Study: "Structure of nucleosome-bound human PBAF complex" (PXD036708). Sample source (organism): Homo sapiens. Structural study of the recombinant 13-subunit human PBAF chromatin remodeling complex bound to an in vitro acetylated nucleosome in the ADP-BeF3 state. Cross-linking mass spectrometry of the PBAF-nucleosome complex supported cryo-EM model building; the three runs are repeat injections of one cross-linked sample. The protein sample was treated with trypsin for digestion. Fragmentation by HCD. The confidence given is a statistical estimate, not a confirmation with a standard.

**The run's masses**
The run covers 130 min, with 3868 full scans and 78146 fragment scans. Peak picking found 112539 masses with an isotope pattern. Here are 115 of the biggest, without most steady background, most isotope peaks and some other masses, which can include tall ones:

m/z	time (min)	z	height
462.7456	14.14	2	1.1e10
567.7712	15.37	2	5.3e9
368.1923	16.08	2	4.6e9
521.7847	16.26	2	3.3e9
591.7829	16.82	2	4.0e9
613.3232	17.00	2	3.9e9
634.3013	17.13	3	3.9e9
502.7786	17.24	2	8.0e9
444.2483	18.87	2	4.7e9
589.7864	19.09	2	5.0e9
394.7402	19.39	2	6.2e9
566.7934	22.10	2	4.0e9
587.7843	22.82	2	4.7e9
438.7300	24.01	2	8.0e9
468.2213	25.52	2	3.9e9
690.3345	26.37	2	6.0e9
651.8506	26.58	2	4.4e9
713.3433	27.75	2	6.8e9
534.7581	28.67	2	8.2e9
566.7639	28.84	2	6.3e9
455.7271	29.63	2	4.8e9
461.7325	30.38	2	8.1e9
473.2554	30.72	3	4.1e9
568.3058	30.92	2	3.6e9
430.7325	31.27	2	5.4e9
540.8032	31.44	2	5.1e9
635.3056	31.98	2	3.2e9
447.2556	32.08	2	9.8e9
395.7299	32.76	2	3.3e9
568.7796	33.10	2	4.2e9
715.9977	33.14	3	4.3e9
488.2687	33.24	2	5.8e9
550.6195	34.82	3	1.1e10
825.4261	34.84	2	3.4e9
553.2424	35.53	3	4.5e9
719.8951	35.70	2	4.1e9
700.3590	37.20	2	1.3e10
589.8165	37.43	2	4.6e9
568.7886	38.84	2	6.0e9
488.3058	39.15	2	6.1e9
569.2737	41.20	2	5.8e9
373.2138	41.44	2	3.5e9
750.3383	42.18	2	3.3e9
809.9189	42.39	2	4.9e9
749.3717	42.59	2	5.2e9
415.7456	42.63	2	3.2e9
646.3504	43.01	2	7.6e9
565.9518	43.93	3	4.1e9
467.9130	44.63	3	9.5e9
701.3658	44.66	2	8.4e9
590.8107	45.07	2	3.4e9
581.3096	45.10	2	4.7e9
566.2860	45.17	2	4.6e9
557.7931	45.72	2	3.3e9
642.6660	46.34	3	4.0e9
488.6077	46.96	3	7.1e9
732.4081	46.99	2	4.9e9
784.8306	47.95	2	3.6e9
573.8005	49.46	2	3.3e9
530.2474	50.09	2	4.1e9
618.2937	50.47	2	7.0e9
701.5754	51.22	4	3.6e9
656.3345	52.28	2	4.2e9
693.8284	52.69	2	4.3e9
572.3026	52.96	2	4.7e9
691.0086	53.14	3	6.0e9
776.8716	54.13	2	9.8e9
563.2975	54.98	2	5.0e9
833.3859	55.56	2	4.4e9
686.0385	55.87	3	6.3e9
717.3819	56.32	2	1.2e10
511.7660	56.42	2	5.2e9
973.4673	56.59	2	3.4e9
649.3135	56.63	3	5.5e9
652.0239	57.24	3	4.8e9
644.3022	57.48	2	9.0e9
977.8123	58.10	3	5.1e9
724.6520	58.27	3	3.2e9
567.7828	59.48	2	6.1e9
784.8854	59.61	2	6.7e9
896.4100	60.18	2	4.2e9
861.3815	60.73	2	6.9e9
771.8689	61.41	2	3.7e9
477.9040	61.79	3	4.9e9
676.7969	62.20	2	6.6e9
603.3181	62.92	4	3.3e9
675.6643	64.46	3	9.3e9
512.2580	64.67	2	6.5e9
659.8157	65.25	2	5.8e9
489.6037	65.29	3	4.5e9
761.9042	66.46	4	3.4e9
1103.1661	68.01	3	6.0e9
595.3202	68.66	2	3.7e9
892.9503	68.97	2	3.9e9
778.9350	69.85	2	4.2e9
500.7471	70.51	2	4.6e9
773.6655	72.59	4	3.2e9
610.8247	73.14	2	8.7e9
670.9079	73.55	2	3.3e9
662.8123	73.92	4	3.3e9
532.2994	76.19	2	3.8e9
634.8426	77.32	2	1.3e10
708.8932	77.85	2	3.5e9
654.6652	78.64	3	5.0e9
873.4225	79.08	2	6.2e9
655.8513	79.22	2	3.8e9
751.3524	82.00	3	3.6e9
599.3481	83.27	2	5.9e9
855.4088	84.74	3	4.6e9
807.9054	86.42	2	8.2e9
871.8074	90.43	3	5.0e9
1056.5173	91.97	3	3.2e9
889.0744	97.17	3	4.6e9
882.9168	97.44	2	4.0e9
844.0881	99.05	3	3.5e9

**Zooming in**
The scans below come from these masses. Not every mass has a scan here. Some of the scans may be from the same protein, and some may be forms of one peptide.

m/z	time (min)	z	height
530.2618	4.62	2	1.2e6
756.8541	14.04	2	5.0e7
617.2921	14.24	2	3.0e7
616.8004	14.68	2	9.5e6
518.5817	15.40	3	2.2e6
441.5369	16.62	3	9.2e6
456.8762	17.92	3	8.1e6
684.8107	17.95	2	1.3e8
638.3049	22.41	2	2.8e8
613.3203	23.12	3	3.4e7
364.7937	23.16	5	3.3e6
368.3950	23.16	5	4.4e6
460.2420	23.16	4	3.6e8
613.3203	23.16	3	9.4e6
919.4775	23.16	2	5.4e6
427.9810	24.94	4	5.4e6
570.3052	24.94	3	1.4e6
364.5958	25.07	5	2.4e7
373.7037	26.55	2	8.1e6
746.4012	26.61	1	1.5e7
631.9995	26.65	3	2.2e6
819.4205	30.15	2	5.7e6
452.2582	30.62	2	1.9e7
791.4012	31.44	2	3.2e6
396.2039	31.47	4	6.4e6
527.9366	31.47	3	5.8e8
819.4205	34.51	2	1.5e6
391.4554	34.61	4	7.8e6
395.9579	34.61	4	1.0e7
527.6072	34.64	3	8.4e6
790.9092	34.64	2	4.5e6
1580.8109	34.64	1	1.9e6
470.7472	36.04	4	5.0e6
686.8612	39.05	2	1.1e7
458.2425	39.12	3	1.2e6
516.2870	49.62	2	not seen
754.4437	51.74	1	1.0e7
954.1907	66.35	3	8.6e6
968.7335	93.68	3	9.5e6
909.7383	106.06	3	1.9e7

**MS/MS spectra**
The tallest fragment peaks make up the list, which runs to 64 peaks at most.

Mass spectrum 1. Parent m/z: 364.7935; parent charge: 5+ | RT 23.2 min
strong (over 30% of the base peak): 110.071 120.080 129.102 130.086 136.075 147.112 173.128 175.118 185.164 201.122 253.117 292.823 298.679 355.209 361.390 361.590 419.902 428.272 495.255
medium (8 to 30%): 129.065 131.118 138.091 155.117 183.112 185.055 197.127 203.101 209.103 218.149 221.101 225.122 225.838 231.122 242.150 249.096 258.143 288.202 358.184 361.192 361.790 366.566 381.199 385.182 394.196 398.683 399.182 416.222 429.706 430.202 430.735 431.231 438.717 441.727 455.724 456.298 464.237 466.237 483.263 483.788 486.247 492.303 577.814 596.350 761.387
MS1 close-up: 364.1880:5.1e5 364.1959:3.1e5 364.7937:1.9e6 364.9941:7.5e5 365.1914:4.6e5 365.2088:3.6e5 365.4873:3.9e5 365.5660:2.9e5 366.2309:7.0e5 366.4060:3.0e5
Marked peaks: 110.071: immonium H, 129.102: y1-H2O+, 130.086: y1-NH3+, 136.075: immonium Y, 147.112: y1+, 201.122: y2-NH3+, 218.149: y2+, 298.679: y5++, 355.209: y3+, 361.192: p-H2O^5, 361.390: p-NH3^5, 361.590: p-NH3^5 isotope, 361.790: p-NH3^5 2nd isotope, 399.182: b6++, 455.724: b7++, 466.237: y4-NH3+, 483.263: y4+, 596.350: y5+
Likeliest peptide: [Gln->pyro-Glu]-QKHQEYLNSILQHAK - confident, 99%
Source protein: SWI/SNF-related matrix-associated actin-dependent regulator of chromatin subfamily A member 4 (SMARCA4, P51532) (or a close relative)

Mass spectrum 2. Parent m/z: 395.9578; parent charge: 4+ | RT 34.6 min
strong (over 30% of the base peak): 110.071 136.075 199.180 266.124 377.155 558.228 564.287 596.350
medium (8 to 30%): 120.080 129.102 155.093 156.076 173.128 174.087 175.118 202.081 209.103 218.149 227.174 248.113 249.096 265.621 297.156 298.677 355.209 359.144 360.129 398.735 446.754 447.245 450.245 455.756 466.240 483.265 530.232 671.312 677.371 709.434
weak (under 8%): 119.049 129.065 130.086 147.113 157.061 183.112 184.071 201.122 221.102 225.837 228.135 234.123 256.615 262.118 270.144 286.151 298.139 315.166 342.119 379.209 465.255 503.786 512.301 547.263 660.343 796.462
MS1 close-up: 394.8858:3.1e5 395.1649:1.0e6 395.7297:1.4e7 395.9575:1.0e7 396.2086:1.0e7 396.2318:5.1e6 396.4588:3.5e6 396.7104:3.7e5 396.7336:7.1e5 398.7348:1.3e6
Compared with scan 1, this peptide measures about 239.13 Da lighter. Recurring here: scan 1's y1+, y2+, y3+, y4+, y5+ and y5++.
Marked peaks: 110.071: immonium H, 129.102: y1-H2O+, 130.086: y1-NH3+, 136.075: immonium Y, 147.113: y1+, 174.087: int(NS-CO), 184.071: int(NS-H2O), 199.180: int(IL-CO), 201.122: y2-NH3+, 202.081: int(NS), 209.103: int(HA), 218.149: y2+, 227.174: int(IL), 228.135: int(LN), 248.113: b2-H2O+, 249.096: b2-NH3+, 266.124: b2+, 297.156: int(LNS-H2O), 298.677: y5++, 315.166: int(LNS), 355.209: y3+, 377.155: b3-H2O+, 379.209: int(LQH), 398.735: y7++, 446.754: y8-H2O++, 447.245: y8-NH3++, 450.245: int(LQHA), 455.756: y8++, 465.255: y4-H2O+, 466.240: y4-NH3+, 483.265: y4+, 503.786: y9-NH3++, 512.301: y9++, 530.232: a4+, 558.228: b4+, 596.350: y5+, 671.312: b5+, 709.434: y6+, 796.462: y7+
Likeliest peptide: HQEYLNSILQHAK - confident, 99%
Source protein: SWI/SNF-related matrix-associated actin-dependent regulator of chromatin subfamily A member 4 (SMARCA4, P51532) (or a close relative)

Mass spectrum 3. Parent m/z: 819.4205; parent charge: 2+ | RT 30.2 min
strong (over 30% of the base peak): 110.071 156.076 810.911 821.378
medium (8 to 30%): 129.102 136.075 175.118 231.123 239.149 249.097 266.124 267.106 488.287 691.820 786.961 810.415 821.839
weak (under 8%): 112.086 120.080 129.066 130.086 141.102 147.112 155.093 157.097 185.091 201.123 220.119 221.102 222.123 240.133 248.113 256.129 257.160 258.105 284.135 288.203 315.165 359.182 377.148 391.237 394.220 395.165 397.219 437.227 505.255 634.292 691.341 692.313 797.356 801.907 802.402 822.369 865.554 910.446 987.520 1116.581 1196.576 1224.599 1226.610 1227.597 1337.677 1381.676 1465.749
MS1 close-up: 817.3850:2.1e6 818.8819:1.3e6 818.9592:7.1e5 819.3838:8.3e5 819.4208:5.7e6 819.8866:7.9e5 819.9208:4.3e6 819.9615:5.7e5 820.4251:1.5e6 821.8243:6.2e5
Marked peaks: 110.071: immonium H, 136.075: immonium Y, 156.076: y1+, 201.123: int(SI), 239.149: b2-H2O+, 240.133: b2-NH3+, 257.160: b2+, 266.124: y2-H2O+, 267.106: y2-NH3+, 284.135: y2+, 315.165: int(LNS), 394.220: b3+, 395.165: int(HQE), 397.219: y3+, 505.255: b4-NH3+, 634.292: b5-NH3+, 691.341: y11++, 797.356: b6-NH3+, 810.415: p-H2O++, 810.911: p-NH3++, 910.446: b7-NH3+, 987.520: y8+, 1116.581: y9+, 1224.599: b10-NH3+, 1226.610: y10-H2O+, 1227.597: y10-NH3+, 1337.677: b11-NH3+, 1381.676: y11+, 1465.749: b12-NH3+
Likeliest peptide: QKHQEYLNSILQH - confident, 99%
Source protein: SWI/SNF-related matrix-associated actin-dependent regulator of chromatin subfamily A member 4 (SMARCA4, P51532) (or a close relative)

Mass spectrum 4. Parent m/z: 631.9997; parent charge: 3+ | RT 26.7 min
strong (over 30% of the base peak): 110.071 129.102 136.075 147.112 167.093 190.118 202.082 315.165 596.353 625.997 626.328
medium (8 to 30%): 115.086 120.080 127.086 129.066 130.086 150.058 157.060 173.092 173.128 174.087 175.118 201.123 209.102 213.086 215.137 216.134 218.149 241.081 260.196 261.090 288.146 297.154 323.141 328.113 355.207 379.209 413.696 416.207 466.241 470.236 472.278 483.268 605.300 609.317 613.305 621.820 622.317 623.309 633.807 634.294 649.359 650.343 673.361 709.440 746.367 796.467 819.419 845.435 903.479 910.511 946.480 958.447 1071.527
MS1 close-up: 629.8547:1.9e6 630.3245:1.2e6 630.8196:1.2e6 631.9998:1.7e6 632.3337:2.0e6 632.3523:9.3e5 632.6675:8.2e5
Marked peaks: 110.071: immonium H, 120.080: b2-H2O++, 129.102: y1-H2O+, 130.086: y1-NH3+, 136.075: immonium Y, 147.112: y1+, 201.123: y2-NH3+, 218.149: y2+, 297.154: int(LNS-H2O), 315.165: int(LNS), 355.207: y3+, 379.209: int(LQH), 466.241: y4-NH3+, 483.268: y4+, 596.353: y5+, 625.997: p-H2O+++, 626.328: p-NH3+++, 649.359: y11-H2O++, 709.440: y6+, 796.467: y7+, 819.419: y13++, 910.511: y8+
Likeliest peptide: QKH[Carbamidomethyl]QEYLNSILQHAK - doubtful, 30% or QK[Carbamidomethyl]HQEYLNSILQHAK - doubtful, 20% or QKHQE[Carbamidomethyl]YLNSILQHAK - doubtful, 5%
The peaks do not settle the modification site.
Source protein: SWI/SNF-related matrix-associated actin-dependent regulator of chromatin subfamily A member 4 (SMARCA4, P51532) (or a close relative), if the peptide is right

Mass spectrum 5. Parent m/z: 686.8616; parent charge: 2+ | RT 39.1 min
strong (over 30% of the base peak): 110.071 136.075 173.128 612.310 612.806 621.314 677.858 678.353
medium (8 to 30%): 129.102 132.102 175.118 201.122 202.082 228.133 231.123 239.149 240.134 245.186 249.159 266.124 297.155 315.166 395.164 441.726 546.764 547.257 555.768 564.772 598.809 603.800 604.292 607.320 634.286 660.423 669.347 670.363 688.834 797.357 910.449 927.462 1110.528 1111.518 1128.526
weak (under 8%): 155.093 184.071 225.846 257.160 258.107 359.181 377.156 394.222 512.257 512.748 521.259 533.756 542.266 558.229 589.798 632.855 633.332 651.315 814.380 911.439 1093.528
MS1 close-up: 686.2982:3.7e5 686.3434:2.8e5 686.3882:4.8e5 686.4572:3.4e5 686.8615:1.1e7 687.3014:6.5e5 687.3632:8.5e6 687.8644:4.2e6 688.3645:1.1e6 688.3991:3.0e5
Against scan 3, the neutral mass is about 265.12 Da lighter. Recurring here: that scan's b2+ and b3+. Moved by the same mass: scan 3's y3+ to 132.102 (y1+ here).
Marked peaks: 110.071: immonium H, 132.102: y1+, 136.075: immonium Y, 173.128: int(SI-CO), 184.071: int(NS-H2O), 201.122: int(SI), 202.082: int(NS), 228.133: int(LN), 239.149: b2-H2O+, 240.134: b2-NH3+, 245.186: y2+, 257.160: b2+, 258.107: int(QE), 266.124: int(HQ), 297.155: int(LNS-H2O), 315.166: int(LNS), 377.156: int(HQE-H2O), 394.222: b3+, 395.164: int(HQE), 512.257: b8-H2O++, 512.748: b8-NH3++, 521.259: b8++, 555.768: b9-H2O++, 558.229: int(HQEY), 564.772: b9++, 612.310: b10-H2O++, 612.806: b10-NH3++, 621.314: b10++, 634.286: b5-NH3+, 651.315: b5+, 677.858: p-H2O++, 678.353: p-NH3++, 797.357: b6-NH3+, 814.380: b6+, 910.449: b7-NH3+, 927.462: b7+, 1110.528: b9-H2O+, 1111.518: b9-NH3+, 1128.526: b9+
Likeliest peptide: QKHQEYLNSIL - confident, 99%
Source protein: SWI/SNF-related matrix-associated actin-dependent regulator of chromatin subfamily A member 4 (SMARCA4, P51532) (or a close relative)

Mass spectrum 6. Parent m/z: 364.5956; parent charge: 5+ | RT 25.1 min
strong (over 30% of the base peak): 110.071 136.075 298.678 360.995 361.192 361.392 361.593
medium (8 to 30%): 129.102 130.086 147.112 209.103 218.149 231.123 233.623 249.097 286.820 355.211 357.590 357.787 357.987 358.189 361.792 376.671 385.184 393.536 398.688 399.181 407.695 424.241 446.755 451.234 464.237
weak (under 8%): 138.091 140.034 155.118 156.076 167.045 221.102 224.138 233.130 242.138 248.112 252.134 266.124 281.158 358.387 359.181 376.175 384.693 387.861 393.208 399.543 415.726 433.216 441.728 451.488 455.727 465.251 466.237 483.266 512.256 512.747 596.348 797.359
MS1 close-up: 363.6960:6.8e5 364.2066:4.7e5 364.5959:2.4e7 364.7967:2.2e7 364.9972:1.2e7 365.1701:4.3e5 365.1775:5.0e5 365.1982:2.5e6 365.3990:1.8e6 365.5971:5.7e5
Compared with scan 1, the neutral mass is about 0.99 Da lighter. Recurring here: that scan's y1+, y2+, y3+, y4+, y5+ and y5++.
Marked peaks: 110.071: immonium H, 129.102: y1-H2O+, 130.086: y1-NH3+, 136.075: immonium Y, 147.112: y1+, 209.103: int(HA), 218.149: y2+, 233.623: y4-NH3++, 242.138: y4++, 266.124: int(HQ), 298.678: y5++, 355.211: y3+, 360.995: p-H2O^5, 361.192: p-NH3^5, 361.392: p-NH3^5 isotope, 361.593: p-NH3^5 2nd isotope, 361.792: p-NH3^5 3rd isotope, 398.688: b6-H2O++, 399.181: b6-NH3++, 407.695: b6++, 446.755: y8++, 455.727: b7-NH3++, 464.237: b7++, 466.237: y4-NH3+, 483.266: y4+, 512.256: b8-H2O++, 512.747: b8-NH3++, 596.348: y5+, 797.359: b6-NH3+
Likeliest peptide: QKHQEYLNS[Dehydrated]ILQHAK - leaning, 80%
Source protein: SWI/SNF-related matrix-associated actin-dependent regulator of chromatin subfamily A member 4 (SMARCA4, P51532) (or a close relative), if the peptide is right

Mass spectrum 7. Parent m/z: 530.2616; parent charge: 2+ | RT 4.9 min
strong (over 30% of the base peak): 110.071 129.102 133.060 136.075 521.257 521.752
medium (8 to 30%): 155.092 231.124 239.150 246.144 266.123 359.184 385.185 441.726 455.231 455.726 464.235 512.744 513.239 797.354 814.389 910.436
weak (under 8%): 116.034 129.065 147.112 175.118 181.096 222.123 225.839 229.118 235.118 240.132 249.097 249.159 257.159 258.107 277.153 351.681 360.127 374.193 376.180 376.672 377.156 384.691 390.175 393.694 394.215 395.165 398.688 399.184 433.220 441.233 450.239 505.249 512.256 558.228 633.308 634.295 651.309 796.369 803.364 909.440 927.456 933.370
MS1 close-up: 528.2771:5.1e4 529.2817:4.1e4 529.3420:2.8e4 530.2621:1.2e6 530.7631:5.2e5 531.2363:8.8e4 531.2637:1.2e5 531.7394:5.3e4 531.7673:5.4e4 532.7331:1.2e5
Compared with scan 5, the neutral mass is about 313.20 Da lighter. Recurring here: scan 5's b2+, b3+, b5+, b6+ and b7+.
Marked peaks: 110.071: immonium H, 116.034: y1-NH3+, 133.060: y1+, 136.075: immonium Y, 229.118: y2-NH3+, 239.150: b2-H2O+, 240.132: b2-NH3+, 246.144: y2+, 249.159: int(YL-CO), 257.159: b2+, 258.107: int(QE), 266.123: int(HQ), 277.153: int(YL), 377.156: int(HQE-H2O), 394.215: b3+, 395.165: int(HQE), 398.688: b6-H2O++, 399.184: b6-NH3++, 455.231: b7-H2O++, 455.726: b7-NH3++, 464.235: b7++, 505.249: b4-NH3+, 521.257: p-H2O++, 521.752: p-NH3++, 558.228: int(HQEY), 633.308: b5-H2O+, 634.295: b5-NH3+, 651.309: b5+, 796.369: b6-H2O+, 797.354: b6-NH3+, 803.364: y6+, 814.389: b6+, 910.436: b7-NH3+, 927.456: b7+
Likeliest peptide: QKHQEYLN - fairly confident, 95%
Source protein: SWI/SNF-related matrix-associated actin-dependent regulator of chromatin subfamily A member 4 (SMARCA4, P51532) (or a close relative)

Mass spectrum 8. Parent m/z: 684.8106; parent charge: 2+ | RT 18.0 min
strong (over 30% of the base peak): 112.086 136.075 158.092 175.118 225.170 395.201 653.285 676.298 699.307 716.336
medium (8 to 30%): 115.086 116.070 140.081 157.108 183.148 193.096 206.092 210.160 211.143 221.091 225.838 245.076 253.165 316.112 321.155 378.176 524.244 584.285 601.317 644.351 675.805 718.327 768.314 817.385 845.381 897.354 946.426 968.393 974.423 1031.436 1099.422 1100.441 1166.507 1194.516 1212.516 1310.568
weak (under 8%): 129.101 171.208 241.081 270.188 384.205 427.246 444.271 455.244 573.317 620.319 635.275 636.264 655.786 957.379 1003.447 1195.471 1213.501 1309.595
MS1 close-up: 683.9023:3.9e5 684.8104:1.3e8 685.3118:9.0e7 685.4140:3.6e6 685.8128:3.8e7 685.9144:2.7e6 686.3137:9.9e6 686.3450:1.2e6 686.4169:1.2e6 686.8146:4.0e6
Marked peaks: 112.086: immonium R-NH3, 136.075: immonium Y, 157.108: y1-H2O+, 158.092: y1-NH3+, 175.118: y1+, 193.096: int(GY-CO), 221.091: int(GY), 245.076: int(ED), 253.165: b2-NH3+, 270.188: b2+, 316.112: int(AED), 321.155: y2-NH3+, 378.176: y3-NH3+, 384.205: b3-NH3+, 395.201: y3+, 455.244: b4-NH3+, 524.244: y4+, 573.317: a5+, 584.285: b5-NH3+, 601.317: b5+, 635.275: y5-H2O+, 636.264: y5-NH3+, 653.285: y5+, 675.805: p-H2O++, 676.298: p-NH3++, 699.307: b6-NH3+, 716.336: b6+, 768.314: y6+, 817.385: a7+, 845.381: b7+, 897.354: y7+, 946.426: a8+, 968.393: y8+, 974.423: b8+, 1003.447: a9+, 1031.436: b9+, 1099.422: y9+, 1166.507: a10+, 1194.516: b10+, 1212.516: y10+
Likeliest peptide: RLMAEDEEGYR - confident, 99%
Source protein: SWI/SNF-related matrix-associated actin-dependent regulator of chromatin subfamily A member 4 (SMARCA4, P51532) (or a close relative)

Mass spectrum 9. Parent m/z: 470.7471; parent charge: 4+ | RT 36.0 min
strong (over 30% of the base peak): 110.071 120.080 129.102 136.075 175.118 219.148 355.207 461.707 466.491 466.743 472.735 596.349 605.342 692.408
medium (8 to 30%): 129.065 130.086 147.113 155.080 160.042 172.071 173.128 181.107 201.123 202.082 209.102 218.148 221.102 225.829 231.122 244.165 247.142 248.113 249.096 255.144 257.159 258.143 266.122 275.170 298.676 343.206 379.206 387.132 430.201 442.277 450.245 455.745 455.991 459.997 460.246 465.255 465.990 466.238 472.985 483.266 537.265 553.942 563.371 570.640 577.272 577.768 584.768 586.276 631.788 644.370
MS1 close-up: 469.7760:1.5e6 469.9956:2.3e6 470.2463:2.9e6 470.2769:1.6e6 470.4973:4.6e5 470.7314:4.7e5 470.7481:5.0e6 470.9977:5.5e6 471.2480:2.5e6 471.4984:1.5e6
Marked peaks: 110.071: immonium H, 129.102: y1-H2O+, 130.086: y1-NH3+, 136.075: immonium Y, 147.113: y1+, 172.071: b1+, 201.123: y2-NH3+, 218.148: y2+, 298.676: y5++, 355.207: y3+, 379.206: int(LQH), 450.245: int(LQHA), 465.255: y4-H2O+, 466.491: p-NH3++++, 466.743: p-NH3++++ isotope, 483.266: y4+, 577.272: b9-H2O++, 577.768: b9-NH3++, 586.276: b9++, 596.349: y5+, 692.408: y6-NH3+
Likeliest peptide: [Carbamyl]-QKHQEYLNSILQHAK - tentative, 40%
Source protein: SWI/SNF-related matrix-associated actin-dependent regulator of chromatin subfamily A member 4 (SMARCA4, P51532) (or a close relative), if the peptide is right

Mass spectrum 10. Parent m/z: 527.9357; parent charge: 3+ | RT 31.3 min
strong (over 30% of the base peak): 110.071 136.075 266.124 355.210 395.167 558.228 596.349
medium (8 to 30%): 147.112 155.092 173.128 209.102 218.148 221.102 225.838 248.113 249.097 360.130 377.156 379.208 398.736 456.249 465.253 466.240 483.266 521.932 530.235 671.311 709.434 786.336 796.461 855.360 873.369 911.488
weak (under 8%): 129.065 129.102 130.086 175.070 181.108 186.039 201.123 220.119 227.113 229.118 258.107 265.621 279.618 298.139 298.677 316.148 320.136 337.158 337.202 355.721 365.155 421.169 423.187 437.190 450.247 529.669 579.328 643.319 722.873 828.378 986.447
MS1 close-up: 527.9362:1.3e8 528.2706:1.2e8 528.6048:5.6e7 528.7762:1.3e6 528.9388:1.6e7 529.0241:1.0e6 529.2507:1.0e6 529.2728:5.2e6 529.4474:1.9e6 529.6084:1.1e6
Against scan 2, the neutral mass is about 0.98 Da heavier. Shared peaks include that scan's y2+, y3+, y4+, y5+, y5++, y6+, y7+ and y7++. Shifted by that mass, divided by the ion's charge: that scan's y8++ to 456.249.
Marked peaks: 110.071: immonium H, 129.102: y1-H2O+, 130.086: y1-NH3+, 136.075: immonium Y, 147.112: y1+, 181.108: int(HA-CO), 201.123: y2-NH3+, 209.102: int(HA), 218.148: y2+, 229.118: int(LN[Deamidated]), 248.113: b2-H2O+, 249.097: b2-NH3+, 258.107: int(QE), 266.124: b2+, 279.618: b4++, 298.139: int(LN[Deamidated]S-H2O), 298.677: y5++, 316.148: int(LN[Deamidated]S), 355.210: y3+, 377.156: b3-H2O+, 379.208: int(LQH), 395.167: b3+, 398.736: y7++, 421.169: int(QEY), 437.190: b7++, 450.247: int(LQHA), 456.249: y8++, 465.253: y4-H2O+, 466.240: y4-NH3+, 483.266: y4+, 521.932: p-H2O+++, 530.235: a4+, 558.228: b4+, 579.328: y5-NH3+, 596.349: y5+, 643.319: a5+, 671.311: b5+, 709.434: y6+, 722.873: y12++, 786.336: b6+, 796.461: y7+, 855.360: b7-H2O+, 873.369: b7+, 911.488: y8+, 986.447: b8+
Likeliest peptide: HQEYLN[Deamidated]SILQHAK - confident, 99%
Source protein: SWI/SNF-related matrix-associated actin-dependent regulator of chromatin subfamily A member 4 (SMARCA4, P51532) (or a close relative)

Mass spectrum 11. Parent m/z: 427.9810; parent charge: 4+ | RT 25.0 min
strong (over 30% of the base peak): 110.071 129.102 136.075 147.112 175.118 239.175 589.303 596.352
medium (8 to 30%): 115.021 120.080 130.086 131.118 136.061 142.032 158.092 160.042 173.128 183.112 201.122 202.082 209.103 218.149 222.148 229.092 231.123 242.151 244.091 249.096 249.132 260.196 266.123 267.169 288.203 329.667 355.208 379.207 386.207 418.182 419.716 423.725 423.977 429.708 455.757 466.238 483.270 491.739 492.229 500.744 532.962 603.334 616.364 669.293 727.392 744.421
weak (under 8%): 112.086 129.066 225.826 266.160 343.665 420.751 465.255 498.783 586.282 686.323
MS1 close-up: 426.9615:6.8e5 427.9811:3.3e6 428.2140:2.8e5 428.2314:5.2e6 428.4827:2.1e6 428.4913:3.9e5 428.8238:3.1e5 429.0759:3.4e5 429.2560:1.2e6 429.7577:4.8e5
Against scan 2, this peptide measures about 128.09 Da heavier. The peaks in common include scan 2's y1+, y2+, y3+, y4+, y5+ and y8++. Shifted by that mass: scan 2's b4+ to 686.323 (b5+ here).
Marked peaks: 110.071: immonium H, 129.102: y1-H2O+, 130.086: y1-NH3+, 136.075: immonium Y, 147.112: y1+, 201.122: y2-NH3+, 202.082: int(NS), 209.103: int(HA), 218.149: y2+, 242.151: int(LQ), 249.132: b2-NH3+, 266.123: int(HQ), 266.160: b2+, 343.665: b5++, 355.208: y3+, 379.207: int(LQH), 423.725: p-NH3++++, 423.977: p-NH3++++ isotope, 455.757: y8++, 465.255: y4-H2O+, 466.238: y4-NH3+, 483.270: y4+, 491.739: b8-H2O++, 492.229: b8-NH3++, 500.744: b8++, 596.352: y5+, 669.293: b5-NH3+, 686.323: b5+
Likeliest peptide: KHQEYLNSILQHAK - confident, 99%
Source protein: SWI/SNF-related matrix-associated actin-dependent regulator of chromatin subfamily A member 4 (SMARCA4, P51532) (or a close relative)

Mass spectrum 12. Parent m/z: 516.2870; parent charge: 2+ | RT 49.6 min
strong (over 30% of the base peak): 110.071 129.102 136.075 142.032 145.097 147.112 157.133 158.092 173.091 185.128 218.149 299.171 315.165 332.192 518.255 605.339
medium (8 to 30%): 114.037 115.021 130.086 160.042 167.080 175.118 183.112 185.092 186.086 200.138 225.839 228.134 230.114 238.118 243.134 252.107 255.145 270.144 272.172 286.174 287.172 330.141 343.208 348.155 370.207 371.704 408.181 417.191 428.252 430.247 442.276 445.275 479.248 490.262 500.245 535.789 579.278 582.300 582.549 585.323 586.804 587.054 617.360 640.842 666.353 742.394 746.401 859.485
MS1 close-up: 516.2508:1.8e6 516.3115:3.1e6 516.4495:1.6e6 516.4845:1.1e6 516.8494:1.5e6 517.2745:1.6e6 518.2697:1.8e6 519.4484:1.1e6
Marked peaks: 129.102: y1-H2O+, 130.086: y1-NH3+, 145.097: a2+, 147.112: y1+, 173.091: b2+, 200.138: y2-H2O+, 218.149: y2+, 286.174: b3+, 299.171: int(ALN), 315.165: y3-NH3+, 332.192: y3+, 370.207: int(ALNA), 428.252: y4-NH3+, 430.247: y8++, 445.275: y4+, 617.360: y6+, 746.401: y7+, 859.485: y8+
Likeliest peptide: TALETALNAK - confident, 99%
Source protein: SWI/SNF-related matrix-associated actin-dependent regulator of chromatin subfamily A member 4 (SMARCA4, P51532)

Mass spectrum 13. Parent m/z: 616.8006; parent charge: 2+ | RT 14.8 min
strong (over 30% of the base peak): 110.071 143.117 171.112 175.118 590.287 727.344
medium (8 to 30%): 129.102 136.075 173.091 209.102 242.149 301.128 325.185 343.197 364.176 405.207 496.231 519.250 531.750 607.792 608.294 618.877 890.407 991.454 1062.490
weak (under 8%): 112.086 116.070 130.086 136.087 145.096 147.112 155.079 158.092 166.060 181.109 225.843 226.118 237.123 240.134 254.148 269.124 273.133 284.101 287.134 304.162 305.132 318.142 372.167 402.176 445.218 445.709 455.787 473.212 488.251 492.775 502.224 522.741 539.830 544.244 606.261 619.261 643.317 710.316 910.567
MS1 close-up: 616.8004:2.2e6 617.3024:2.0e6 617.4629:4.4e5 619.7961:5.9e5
Marked peaks: 110.071: immonium H, 112.086: immonium R-NH3, 136.075: immonium Y, 143.117: a2+, 145.096: int(AT-CO), 155.079: int(AT-H2O), 158.092: y1-NH3+, 171.112: b2+, 173.091: int(AT), 175.118: y1+, 181.109: int(HA-CO), 209.102: int(HA), 242.149: b3+, 273.133: int(YH-CO), 287.134: y2-NH3+, 301.128: int(YH), 304.162: y2+, 325.185: b4-H2O+, 343.197: b4+, 364.176: y6++, 372.167: int(YHA), 402.176: int(TYH), 405.207: y3+, 445.709: y7++, 473.212: int(ATYH), 488.251: b5-H2O+, 496.231: y8++, 502.224: y4-NH3+, 519.250: y4+, 522.741: y9-H2O++, 531.750: y9++, 590.287: y5+, 607.792: p-H2O++, 608.294: p-NH3++, 643.317: b6+, 710.316: y6-NH3+, 727.344: y6+, 890.407: y7+, 991.454: y8+, 1062.490: y9+
Likeliest peptide: AVATYHANTER - confident, 99%
Source protein: SWI/SNF-related matrix-associated actin-dependent regulator of chromatin subfamily A member 4 (SMARCA4, P51532)

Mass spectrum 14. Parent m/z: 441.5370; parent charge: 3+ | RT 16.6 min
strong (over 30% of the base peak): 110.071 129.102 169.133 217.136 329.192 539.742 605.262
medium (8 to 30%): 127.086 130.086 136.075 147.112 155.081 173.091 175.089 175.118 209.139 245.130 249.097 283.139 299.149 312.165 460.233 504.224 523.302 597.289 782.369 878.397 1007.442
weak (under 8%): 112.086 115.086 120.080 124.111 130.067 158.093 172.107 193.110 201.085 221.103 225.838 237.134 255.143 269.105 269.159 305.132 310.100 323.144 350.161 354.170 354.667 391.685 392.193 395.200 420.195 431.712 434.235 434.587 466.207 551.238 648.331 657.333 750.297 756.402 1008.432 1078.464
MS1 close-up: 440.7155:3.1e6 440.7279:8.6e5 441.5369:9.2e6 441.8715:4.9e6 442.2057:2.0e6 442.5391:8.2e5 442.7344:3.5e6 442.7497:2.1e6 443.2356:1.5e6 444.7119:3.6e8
Marked peaks: 112.086: immonium R-NH3, 129.102: y1-H2O+, 130.086: y1-NH3+, 136.075: immonium Y, 147.112: y1+, 217.136: a2+, 245.130: b2+, 504.224: y8++, 523.302: y4+, 539.742: y9++, 605.262: y10++, 878.397: y7+, 1007.442: y8+, 1078.464: y9+
Likeliest peptide: LMAED[Dehydrated]EEGYRK - tentative, 50% or LMAEDEE[Dehydrated]GYRK - doubtful, 15% or LMAEDE[Dehydrated]EGYRK - doubtful, 15%
The peaks do not settle the modification site.
Source protein: SWI/SNF-related matrix-associated actin-dependent regulator of chromatin subfamily A member 4 (SMARCA4, P51532) (or a close relative)

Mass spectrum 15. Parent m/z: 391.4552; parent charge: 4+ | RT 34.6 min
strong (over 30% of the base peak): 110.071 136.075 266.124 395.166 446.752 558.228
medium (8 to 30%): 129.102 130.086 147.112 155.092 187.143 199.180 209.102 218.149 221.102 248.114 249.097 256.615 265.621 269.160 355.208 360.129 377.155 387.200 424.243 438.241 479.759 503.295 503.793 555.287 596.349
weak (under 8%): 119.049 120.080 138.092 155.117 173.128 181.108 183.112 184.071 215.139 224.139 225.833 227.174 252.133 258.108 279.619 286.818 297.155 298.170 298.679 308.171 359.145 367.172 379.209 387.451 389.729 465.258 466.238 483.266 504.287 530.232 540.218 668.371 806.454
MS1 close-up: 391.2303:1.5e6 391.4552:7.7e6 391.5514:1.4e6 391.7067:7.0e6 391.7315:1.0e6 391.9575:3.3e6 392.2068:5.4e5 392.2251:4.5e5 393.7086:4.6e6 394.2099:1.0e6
Against scan 2, this peptide measures about 18.01 Da lighter. The peaks in common include that scan's b2+, b4+, y1+, y2+, y3+, y4+, y5+ and y5++. Moved by the same mass, divided by the ion's charge: scan 2's y7++ to 389.729, y8++ to 446.752, y9++ to 503.295.
Marked peaks: 110.071: immonium H, 129.102: y1-H2O+, 130.086: y1-NH3+, 136.075: immonium Y, 147.112: y1+, 155.117: int(S[Dehydrated]I-CO), 181.108: int(HA-CO), 183.112: int(S[Dehydrated]I), 184.071: int(NS[Dehydrated]), 199.180: int(IL-CO), 209.102: int(HA), 218.149: y2+, 227.174: int(IL), 248.114: b2-H2O+, 249.097: b2-NH3+, 258.108: int(QE), 266.124: b2+, 279.619: b4++, 297.155: int(LNS[Dehydrated]), 298.170: y8+++, 298.679: y5++, 355.208: y3+, 367.172: a3+, 377.155: b3-H2O+, 379.209: int(LQH), 387.200: p-NH3++++, 387.451: p-NH3++++ isotope, 389.729: y7++, 395.166: b3+, 438.241: y8-NH3++, 446.752: y8++, 465.258: y4-H2O+, 466.238: y4-NH3+, 483.266: y4+, 503.295: y9++, 503.793: y9++ isotope, 530.232: a4+, 540.218: b4-H2O+, 558.228: b4+, 596.349: y5+
Likeliest peptide: HQEYLNS[Dehydrated]ILQHAK - fairly confident, 85%
Source protein: SWI/SNF-related matrix-associated actin-dependent regulator of chromatin subfamily A member 4 (SMARCA4, P51532) (or a close relative)

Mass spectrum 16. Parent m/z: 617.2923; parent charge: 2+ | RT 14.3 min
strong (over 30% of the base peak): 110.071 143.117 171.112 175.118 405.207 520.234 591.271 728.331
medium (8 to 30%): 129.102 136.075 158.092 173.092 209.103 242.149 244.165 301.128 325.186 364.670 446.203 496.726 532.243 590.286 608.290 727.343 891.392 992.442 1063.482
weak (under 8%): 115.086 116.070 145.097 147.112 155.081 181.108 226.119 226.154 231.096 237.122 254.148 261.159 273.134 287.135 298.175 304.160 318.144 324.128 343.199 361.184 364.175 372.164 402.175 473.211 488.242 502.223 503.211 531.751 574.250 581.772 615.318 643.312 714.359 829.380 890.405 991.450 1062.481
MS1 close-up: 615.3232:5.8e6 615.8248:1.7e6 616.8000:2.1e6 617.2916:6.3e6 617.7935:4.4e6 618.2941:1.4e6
Relative to scan 13, this peptide measures about 0.98 Da heavier. Shared peaks include scan 13's b2+, b3+, b4+, b6+, y1+, y2+ and y3+. Shifted by that mass, divided by the ion's charge: that scan's y4+ to 520.234, y5+ to 591.271, y6+ to 728.331, y6++ to 364.670, y7+ to 891.392.
Marked peaks: 110.071: immonium H, 136.075: immonium Y, 143.117: a2+, 145.097: int(AT-CO), 155.081: int(AT-H2O), 158.092: y1-NH3+, 171.112: b2+, 173.092: int(AT), 175.118: y1+, 181.108: int(HA-CO), 209.103: int(HA), 231.096: int(TE), 242.149: b3+, 273.134: int(YH-CO), 287.135: y2-NH3+, 301.128: int(YH), 304.160: y2+, 324.128: int(HAN[Deamidated]), 325.186: b4-H2O+, 343.199: b4+, 364.670: y6++, 372.164: int(YHA), 402.175: int(TYH), 405.207: y3+, 446.203: y7++, 473.211: int(ATYH), 496.726: y8++, 502.223: y4-H2O+, 503.211: y4-NH3+, 520.234: y4+, 532.243: y9++, 574.250: y5-NH3+, 581.772: y10++, 591.271: y5+, 608.290: p-H2O++, 615.318: a6+, 643.312: b6+, 714.359: b7+, 728.331: y6+, 829.380: b8+, 891.392: y7+, 992.442: y8+, 1063.482: y9+
Likeliest peptide: AVATYHAN[Deamidated]TER - confident, 99%
Source protein: SWI/SNF-related matrix-associated actin-dependent regulator of chromatin subfamily A member 4 (SMARCA4, P51532)

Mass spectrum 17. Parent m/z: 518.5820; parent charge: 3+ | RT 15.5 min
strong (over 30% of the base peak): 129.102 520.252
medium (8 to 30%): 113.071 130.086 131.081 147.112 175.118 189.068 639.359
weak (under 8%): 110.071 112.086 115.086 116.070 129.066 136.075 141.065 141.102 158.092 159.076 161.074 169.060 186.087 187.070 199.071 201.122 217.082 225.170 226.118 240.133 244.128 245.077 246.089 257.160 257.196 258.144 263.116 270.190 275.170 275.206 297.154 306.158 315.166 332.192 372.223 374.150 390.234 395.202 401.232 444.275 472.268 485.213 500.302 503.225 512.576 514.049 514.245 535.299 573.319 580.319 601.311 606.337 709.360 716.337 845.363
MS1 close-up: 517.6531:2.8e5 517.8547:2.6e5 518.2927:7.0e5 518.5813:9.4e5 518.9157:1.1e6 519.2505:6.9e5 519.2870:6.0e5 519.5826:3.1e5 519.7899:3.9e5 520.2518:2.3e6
Marked peaks: no ion series assigned
Likeliest peptide: unknown

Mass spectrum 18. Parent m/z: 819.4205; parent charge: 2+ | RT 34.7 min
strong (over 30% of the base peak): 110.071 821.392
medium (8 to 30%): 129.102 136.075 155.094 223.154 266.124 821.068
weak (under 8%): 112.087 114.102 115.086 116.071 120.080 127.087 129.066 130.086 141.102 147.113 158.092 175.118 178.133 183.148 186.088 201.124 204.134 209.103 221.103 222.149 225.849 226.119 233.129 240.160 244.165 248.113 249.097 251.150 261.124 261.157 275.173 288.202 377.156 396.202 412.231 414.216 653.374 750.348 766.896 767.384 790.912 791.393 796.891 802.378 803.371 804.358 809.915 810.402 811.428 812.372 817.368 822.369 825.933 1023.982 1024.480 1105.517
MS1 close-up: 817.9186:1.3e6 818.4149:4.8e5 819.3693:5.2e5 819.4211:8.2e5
Marked peaks: 110.071: immonium H, 129.102: y1-H2O+, 130.086: y1-NH3+, 136.075: immonium Y, 147.113: y1+, 201.124: y2-NH3+, 248.113: b2-H2O+, 249.097: b2-NH3+, 266.124: b2+, 377.156: b3-H2O+, 412.231: y3+, 653.374: y5+
Likeliest peptide: HQEYLNSILQH[Carbamidomethyl]AK - doubtful, 35%
Source protein: SWI/SNF-related matrix-associated actin-dependent regulator of chromatin subfamily A member 4 (SMARCA4, P51532) (or a close relative), if the peptide is right

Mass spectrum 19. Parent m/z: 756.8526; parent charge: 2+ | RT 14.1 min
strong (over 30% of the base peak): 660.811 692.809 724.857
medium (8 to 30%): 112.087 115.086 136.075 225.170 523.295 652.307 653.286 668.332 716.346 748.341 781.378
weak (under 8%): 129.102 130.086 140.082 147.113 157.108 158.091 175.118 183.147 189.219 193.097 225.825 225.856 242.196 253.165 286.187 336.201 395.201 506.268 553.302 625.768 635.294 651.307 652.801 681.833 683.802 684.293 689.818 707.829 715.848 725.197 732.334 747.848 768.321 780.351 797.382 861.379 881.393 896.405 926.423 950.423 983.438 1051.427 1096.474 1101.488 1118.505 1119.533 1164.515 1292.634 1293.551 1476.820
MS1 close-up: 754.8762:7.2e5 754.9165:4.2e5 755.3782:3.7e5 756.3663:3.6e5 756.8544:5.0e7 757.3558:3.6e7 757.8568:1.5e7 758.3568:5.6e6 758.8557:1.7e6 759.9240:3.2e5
Marked peaks: 112.087: immonium R-NH3, 129.102: y1-H2O+, 130.086: y1-NH3+, 136.075: immonium Y, 147.113: y1+, 242.196: a2+, 253.165: b2-NH3+, 286.187: y2-NH3+, 506.268: y4-NH3+, 523.295: y4+, 553.302: b5-CH4SO+, 668.332: b6-CH4SO+, 683.802: b11++, 724.857: p-CH4SO++, 732.334: b6+, 747.848: p-H2O++, 748.341: p-NH3++, 781.378: y6+, 861.379: b7+, 896.405: y7+, 983.438: b9-CH4SO+, 1096.474: y9+
Likeliest peptide: RLM[Oxidation]AEDEEGYRK - confident, 99%
Source protein: SWI/SNF-related matrix-associated actin-dependent regulator of chromatin subfamily A member 4 (SMARCA4, P51532) (or a close relative)

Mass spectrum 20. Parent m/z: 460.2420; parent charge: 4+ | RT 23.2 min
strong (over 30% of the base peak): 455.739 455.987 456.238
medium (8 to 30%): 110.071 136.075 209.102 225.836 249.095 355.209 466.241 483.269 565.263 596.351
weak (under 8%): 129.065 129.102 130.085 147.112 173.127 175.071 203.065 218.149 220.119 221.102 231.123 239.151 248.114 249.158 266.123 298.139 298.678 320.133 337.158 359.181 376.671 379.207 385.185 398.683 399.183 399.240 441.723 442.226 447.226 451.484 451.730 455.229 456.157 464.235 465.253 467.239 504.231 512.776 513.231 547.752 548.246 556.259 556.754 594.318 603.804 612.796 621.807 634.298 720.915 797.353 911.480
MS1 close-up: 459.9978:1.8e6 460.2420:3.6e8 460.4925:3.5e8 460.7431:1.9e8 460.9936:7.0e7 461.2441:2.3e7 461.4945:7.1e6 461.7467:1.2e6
Against scan 10, the neutral mass is about 256.15 Da heavier. Recurring here: scan 10's y1+, y2+, y3+, y4+, y5+, y5++ and y8+. Moved by the same mass, divided by the ion's charge: that scan's b7++ to 565.263 (b9++ here).
Marked peaks: 110.071: immonium H, 129.102: y1-H2O+, 130.085: y1-NH3+, 136.075: immonium Y, 147.112: y1+, 175.071: int(N[Deamidated]S-CO), 203.065: int(N[Deamidated]S), 209.102: int(HA), 218.149: y2+, 239.151: b2-H2O+, 266.123: int(HQ), 298.678: y5++, 337.158: int(QHA), 355.209: y3+, 379.207: int(LQH), 398.683: b6-H2O++, 399.183: b6-NH3++, 455.229: b7-H2O++, 455.739: p-H2O++++, 455.987: p-NH3++++, 456.238: p-NH3++++ isotope, 464.235: b7++, 465.253: y4-H2O+, 466.241: y4-NH3+, 483.269: y4+, 513.231: b8-NH3++, 556.259: b9-H2O++, 556.754: b9-NH3++, 565.263: b9++, 594.318: y10++, 596.351: y5+, 612.796: b10-H2O++, 621.807: b10++, 634.298: b5-NH3+, 797.353: b6-NH3+, 911.480: y8+
Likeliest peptide: QKHQEYLN[Deamidated]SILQHAK - fairly confident, 90%
Source protein: SWI/SNF-related matrix-associated actin-dependent regulator of chromatin subfamily A member 4 (SMARCA4, P51532) (or a close relative)

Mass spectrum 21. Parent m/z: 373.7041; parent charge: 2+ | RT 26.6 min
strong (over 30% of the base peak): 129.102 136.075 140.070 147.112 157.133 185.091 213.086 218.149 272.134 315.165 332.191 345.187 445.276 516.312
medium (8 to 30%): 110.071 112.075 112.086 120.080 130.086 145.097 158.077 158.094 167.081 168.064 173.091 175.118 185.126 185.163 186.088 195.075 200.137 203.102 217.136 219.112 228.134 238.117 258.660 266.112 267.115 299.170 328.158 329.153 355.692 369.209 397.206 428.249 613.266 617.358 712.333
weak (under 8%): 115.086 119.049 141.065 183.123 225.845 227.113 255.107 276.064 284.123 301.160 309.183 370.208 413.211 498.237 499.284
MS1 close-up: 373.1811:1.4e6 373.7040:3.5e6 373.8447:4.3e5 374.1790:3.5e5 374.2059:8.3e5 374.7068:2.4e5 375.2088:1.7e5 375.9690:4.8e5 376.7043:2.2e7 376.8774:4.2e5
Against scan 12, the neutral mass is about 285.17 Da lighter. The peaks in common include scan 12's y1+, y2+, y3+, y4+ and y6+.
Marked peaks: 129.102: y1-H2O+, 130.086: y1-NH3+, 147.112: y1+, 200.137: y2-H2O+, 203.102: a2+, 213.086: b2-H2O+, 218.149: y2+, 258.660: y5++, 284.123: b3-H2O+, 299.170: int(ALN), 309.183: y6++, 315.165: y3-NH3+, 332.191: y3+, 370.208: int(ALNA), 397.206: b4-H2O+, 428.249: y4-NH3+, 445.276: y4+, 499.284: y5-NH3+, 516.312: y5+, 617.358: y6+
Likeliest peptide: ETALNAK - confident, 99%
Source protein: SWI/SNF-related matrix-associated actin-dependent regulator of chromatin subfamily A member 4 (SMARCA4, P51532)

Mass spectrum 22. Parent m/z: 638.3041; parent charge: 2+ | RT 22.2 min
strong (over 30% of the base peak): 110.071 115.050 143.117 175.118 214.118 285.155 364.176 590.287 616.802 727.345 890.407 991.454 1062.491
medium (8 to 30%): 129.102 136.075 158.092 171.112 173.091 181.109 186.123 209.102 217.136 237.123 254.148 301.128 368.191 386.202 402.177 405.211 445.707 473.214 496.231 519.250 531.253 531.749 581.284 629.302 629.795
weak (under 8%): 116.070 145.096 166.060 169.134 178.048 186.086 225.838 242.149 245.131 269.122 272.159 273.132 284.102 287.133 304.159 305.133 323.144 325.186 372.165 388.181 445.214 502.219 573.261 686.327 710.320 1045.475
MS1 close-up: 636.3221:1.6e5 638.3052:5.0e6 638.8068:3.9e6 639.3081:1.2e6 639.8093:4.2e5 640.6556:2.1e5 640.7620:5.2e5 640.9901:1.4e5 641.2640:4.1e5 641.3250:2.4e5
Against scan 13, this peptide measures about 43.01 Da heavier. The peaks in common include that scan's y6+, y6++, y7+, y7++, y8+, y8++, y9+ and y9++. Moved by the same mass: scan 13's b2+ to 214.118, b3+ to 285.155, b4+ to 386.202, b6+ to 686.327.
Marked peaks: 110.071: immonium H, 115.050: b1+, 136.075: immonium Y, 143.117: int(VA-CO), 145.096: int(AT-CO), 158.092: y1-NH3+, 171.112: int(VA), 173.091: int(AT), 175.118: y1+, 181.109: int(HA-CO), 186.086: int(AN), 186.123: a2+, 209.102: int(HA), 214.118: b2+, 254.148: int(VAT-H2O), 272.159: int(VAT), 273.132: int(YH-CO), 285.155: b3+, 287.133: y2-NH3+, 301.128: int(YH), 304.159: y2+, 323.144: int(HAN), 364.176: y6++, 368.191: b4-H2O+, 372.165: int(YHA), 386.202: b4+, 388.181: y3-NH3+, 402.177: int(TYH), 405.211: y3+, 445.707: y7++, 473.214: int(ATYH), 496.231: y8++, 502.219: y4-NH3+, 519.250: y4+, 531.253: b5-H2O+, 531.749: y9++, 573.261: y5-NH3+, 581.284: y10++, 590.287: y5+, 629.302: p-H2O++, 629.795: p-NH3++, 686.327: b6+, 710.320: y6-NH3+, 727.345: y6+, 890.407: y7+, 991.454: y8+, 1062.491: y9+
Likeliest peptide: [Carbamyl]-AVATYHANTER - fairly confident, 90%
Source protein: SWI/SNF-related matrix-associated actin-dependent regulator of chromatin subfamily A member 4 (SMARCA4, P51532)

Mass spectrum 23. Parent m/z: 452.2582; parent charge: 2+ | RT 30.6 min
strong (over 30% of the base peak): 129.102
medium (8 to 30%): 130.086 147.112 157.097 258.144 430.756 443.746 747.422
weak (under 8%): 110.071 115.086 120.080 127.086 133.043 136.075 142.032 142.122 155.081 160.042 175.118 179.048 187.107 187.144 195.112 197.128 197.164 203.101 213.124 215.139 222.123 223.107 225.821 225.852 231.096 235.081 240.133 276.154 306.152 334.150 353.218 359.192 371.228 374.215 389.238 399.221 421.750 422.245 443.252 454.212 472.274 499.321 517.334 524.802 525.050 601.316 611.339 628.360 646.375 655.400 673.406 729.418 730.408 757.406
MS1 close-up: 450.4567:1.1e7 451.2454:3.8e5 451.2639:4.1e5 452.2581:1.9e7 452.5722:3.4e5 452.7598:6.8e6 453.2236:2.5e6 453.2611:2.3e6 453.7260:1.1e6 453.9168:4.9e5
Marked peaks: 129.102: a1+, 130.086: y1-NH3+, 147.112: y1+, 157.097: b1+, 203.101: int(TE-CO), 231.096: int(TE), 240.133: b2-H2O+, 258.144: b2+, 276.154: y2+, 359.192: a3+, 371.228: y3-H2O+, 374.215: y6++, 389.238: y3+, 443.252: p-H2O++, 443.746: p-NH3++, 472.274: int(TEKL), 499.321: y4-H2O+, 517.334: y4+, 611.339: b5-NH3+, 628.360: b5+, 646.375: y5+, 729.418: y6-H2O+, 747.422: y6+, 757.406: b6+
Likeliest peptide: [Carbamyl]-ITEKLEK - fairly confident, 90%
Source protein: SWI/SNF-related matrix-associated actin-dependent regulator of chromatin subfamily A member 4 (SMARCA4, P51532)

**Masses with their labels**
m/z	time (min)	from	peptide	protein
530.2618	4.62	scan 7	QKHQEYLN	SMARCA4 (or a close relative)
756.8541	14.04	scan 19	RLM[Oxidation]AEDEEGYRK	SMARCA4 (or a close relative)
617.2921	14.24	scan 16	AVATYHAN[Deamidated]TER	SMARCA4
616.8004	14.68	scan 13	AVATYHANTER	SMARCA4
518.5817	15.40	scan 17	unlabelled	-
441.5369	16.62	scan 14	LMAED[Dehydrated]EEGYRK (site uncertain)	SMARCA4 (or a close relative)
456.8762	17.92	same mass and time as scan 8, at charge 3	RLMAEDEEGYR	SMARCA4 (or a close relative)
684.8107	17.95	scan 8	RLMAEDEEGYR	SMARCA4 (or a close relative)
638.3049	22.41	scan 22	[Carbamyl]-AVATYHANTER	SMARCA4
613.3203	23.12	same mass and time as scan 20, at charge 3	QKHQEYLN[Deamidated]SILQHAK	SMARCA4 (or a close relative)
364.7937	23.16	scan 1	[Gln->pyro-Glu]-QKHQEYLNSILQHAK	SMARCA4 (or a close relative)
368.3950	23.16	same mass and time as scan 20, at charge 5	QKHQEYLN[Deamidated]SILQHAK	SMARCA4 (or a close relative)
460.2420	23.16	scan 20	QKHQEYLN[Deamidated]SILQHAK	SMARCA4 (or a close relative)
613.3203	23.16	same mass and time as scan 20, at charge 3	QKHQEYLN[Deamidated]SILQHAK	SMARCA4 (or a close relative)
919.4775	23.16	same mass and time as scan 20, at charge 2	QKHQEYLN[Deamidated]SILQHAK	SMARCA4 (or a close relative)
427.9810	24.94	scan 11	KHQEYLNSILQHAK	SMARCA4 (or a close relative)
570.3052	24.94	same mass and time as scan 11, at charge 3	KHQEYLNSILQHAK	SMARCA4 (or a close relative)
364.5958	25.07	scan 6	QKHQEYLNS[Dehydrated]ILQHAK (uncertain)	SMARCA4 (or a close relative), if the peptide is right
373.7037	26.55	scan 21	ETALNAK	SMARCA4
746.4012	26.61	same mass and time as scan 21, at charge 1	ETALNAK	SMARCA4
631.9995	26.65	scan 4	QKH[Carbamidomethyl]QEYLNSILQHAK (only a guess)	SMARCA4 (or a close relative), if the peptide is right
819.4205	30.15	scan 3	QKHQEYLNSILQH	SMARCA4 (or a close relative)
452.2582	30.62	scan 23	[Carbamyl]-ITEKLEK	SMARCA4
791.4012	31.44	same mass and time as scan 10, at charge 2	HQEYLN[Deamidated]SILQHAK	SMARCA4 (or a close relative)
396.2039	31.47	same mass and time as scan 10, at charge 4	HQEYLN[Deamidated]SILQHAK	SMARCA4 (or a close relative)
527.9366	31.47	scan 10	HQEYLN[Deamidated]SILQHAK	SMARCA4 (or a close relative)
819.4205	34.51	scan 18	HQEYLNSILQH[Carbamidomethyl]AK (only a guess)	SMARCA4 (or a close relative), if the peptide is right
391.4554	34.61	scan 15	HQEYLNS[Dehydrated]ILQHAK	SMARCA4 (or a close relative)
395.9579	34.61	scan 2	HQEYLNSILQHAK	SMARCA4 (or a close relative)
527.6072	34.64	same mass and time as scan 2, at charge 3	HQEYLNSILQHAK	SMARCA4 (or a close relative)
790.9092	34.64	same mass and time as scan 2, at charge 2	HQEYLNSILQHAK	SMARCA4 (or a close relative)
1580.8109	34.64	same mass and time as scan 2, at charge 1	HQEYLNSILQHAK	SMARCA4 (or a close relative)
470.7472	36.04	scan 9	[Carbamyl]-QKHQEYLNSILQHAK (only a guess)	SMARCA4 (or a close relative), if the peptide is right
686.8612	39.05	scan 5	QKHQEYLNSIL	SMARCA4 (or a close relative)
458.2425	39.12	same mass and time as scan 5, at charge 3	QKHQEYLNSIL	SMARCA4 (or a close relative)
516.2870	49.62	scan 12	TALETALNAK	SMARCA4
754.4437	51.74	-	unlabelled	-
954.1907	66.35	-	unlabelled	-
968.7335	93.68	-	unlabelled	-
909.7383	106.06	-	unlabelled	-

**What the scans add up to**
- Scans 1, 2, 3, 5, 7, 8, 10, 11, 12, 13, 14, 15, 16, 19, 20, 21, 22 and 23: 13 peptides of SWI/SNF-related matrix-associated actin-dependent regulator of chromatin subfamily A member 4 (SMARCA4, P51532). These scans cover residues 428-437, 452-458, 470-484, 503-513 and 529-540 of its 1647 residues. 9 of the peptides could also come from a close relative. Scans 4, 6, 9 and 18 may belong here too.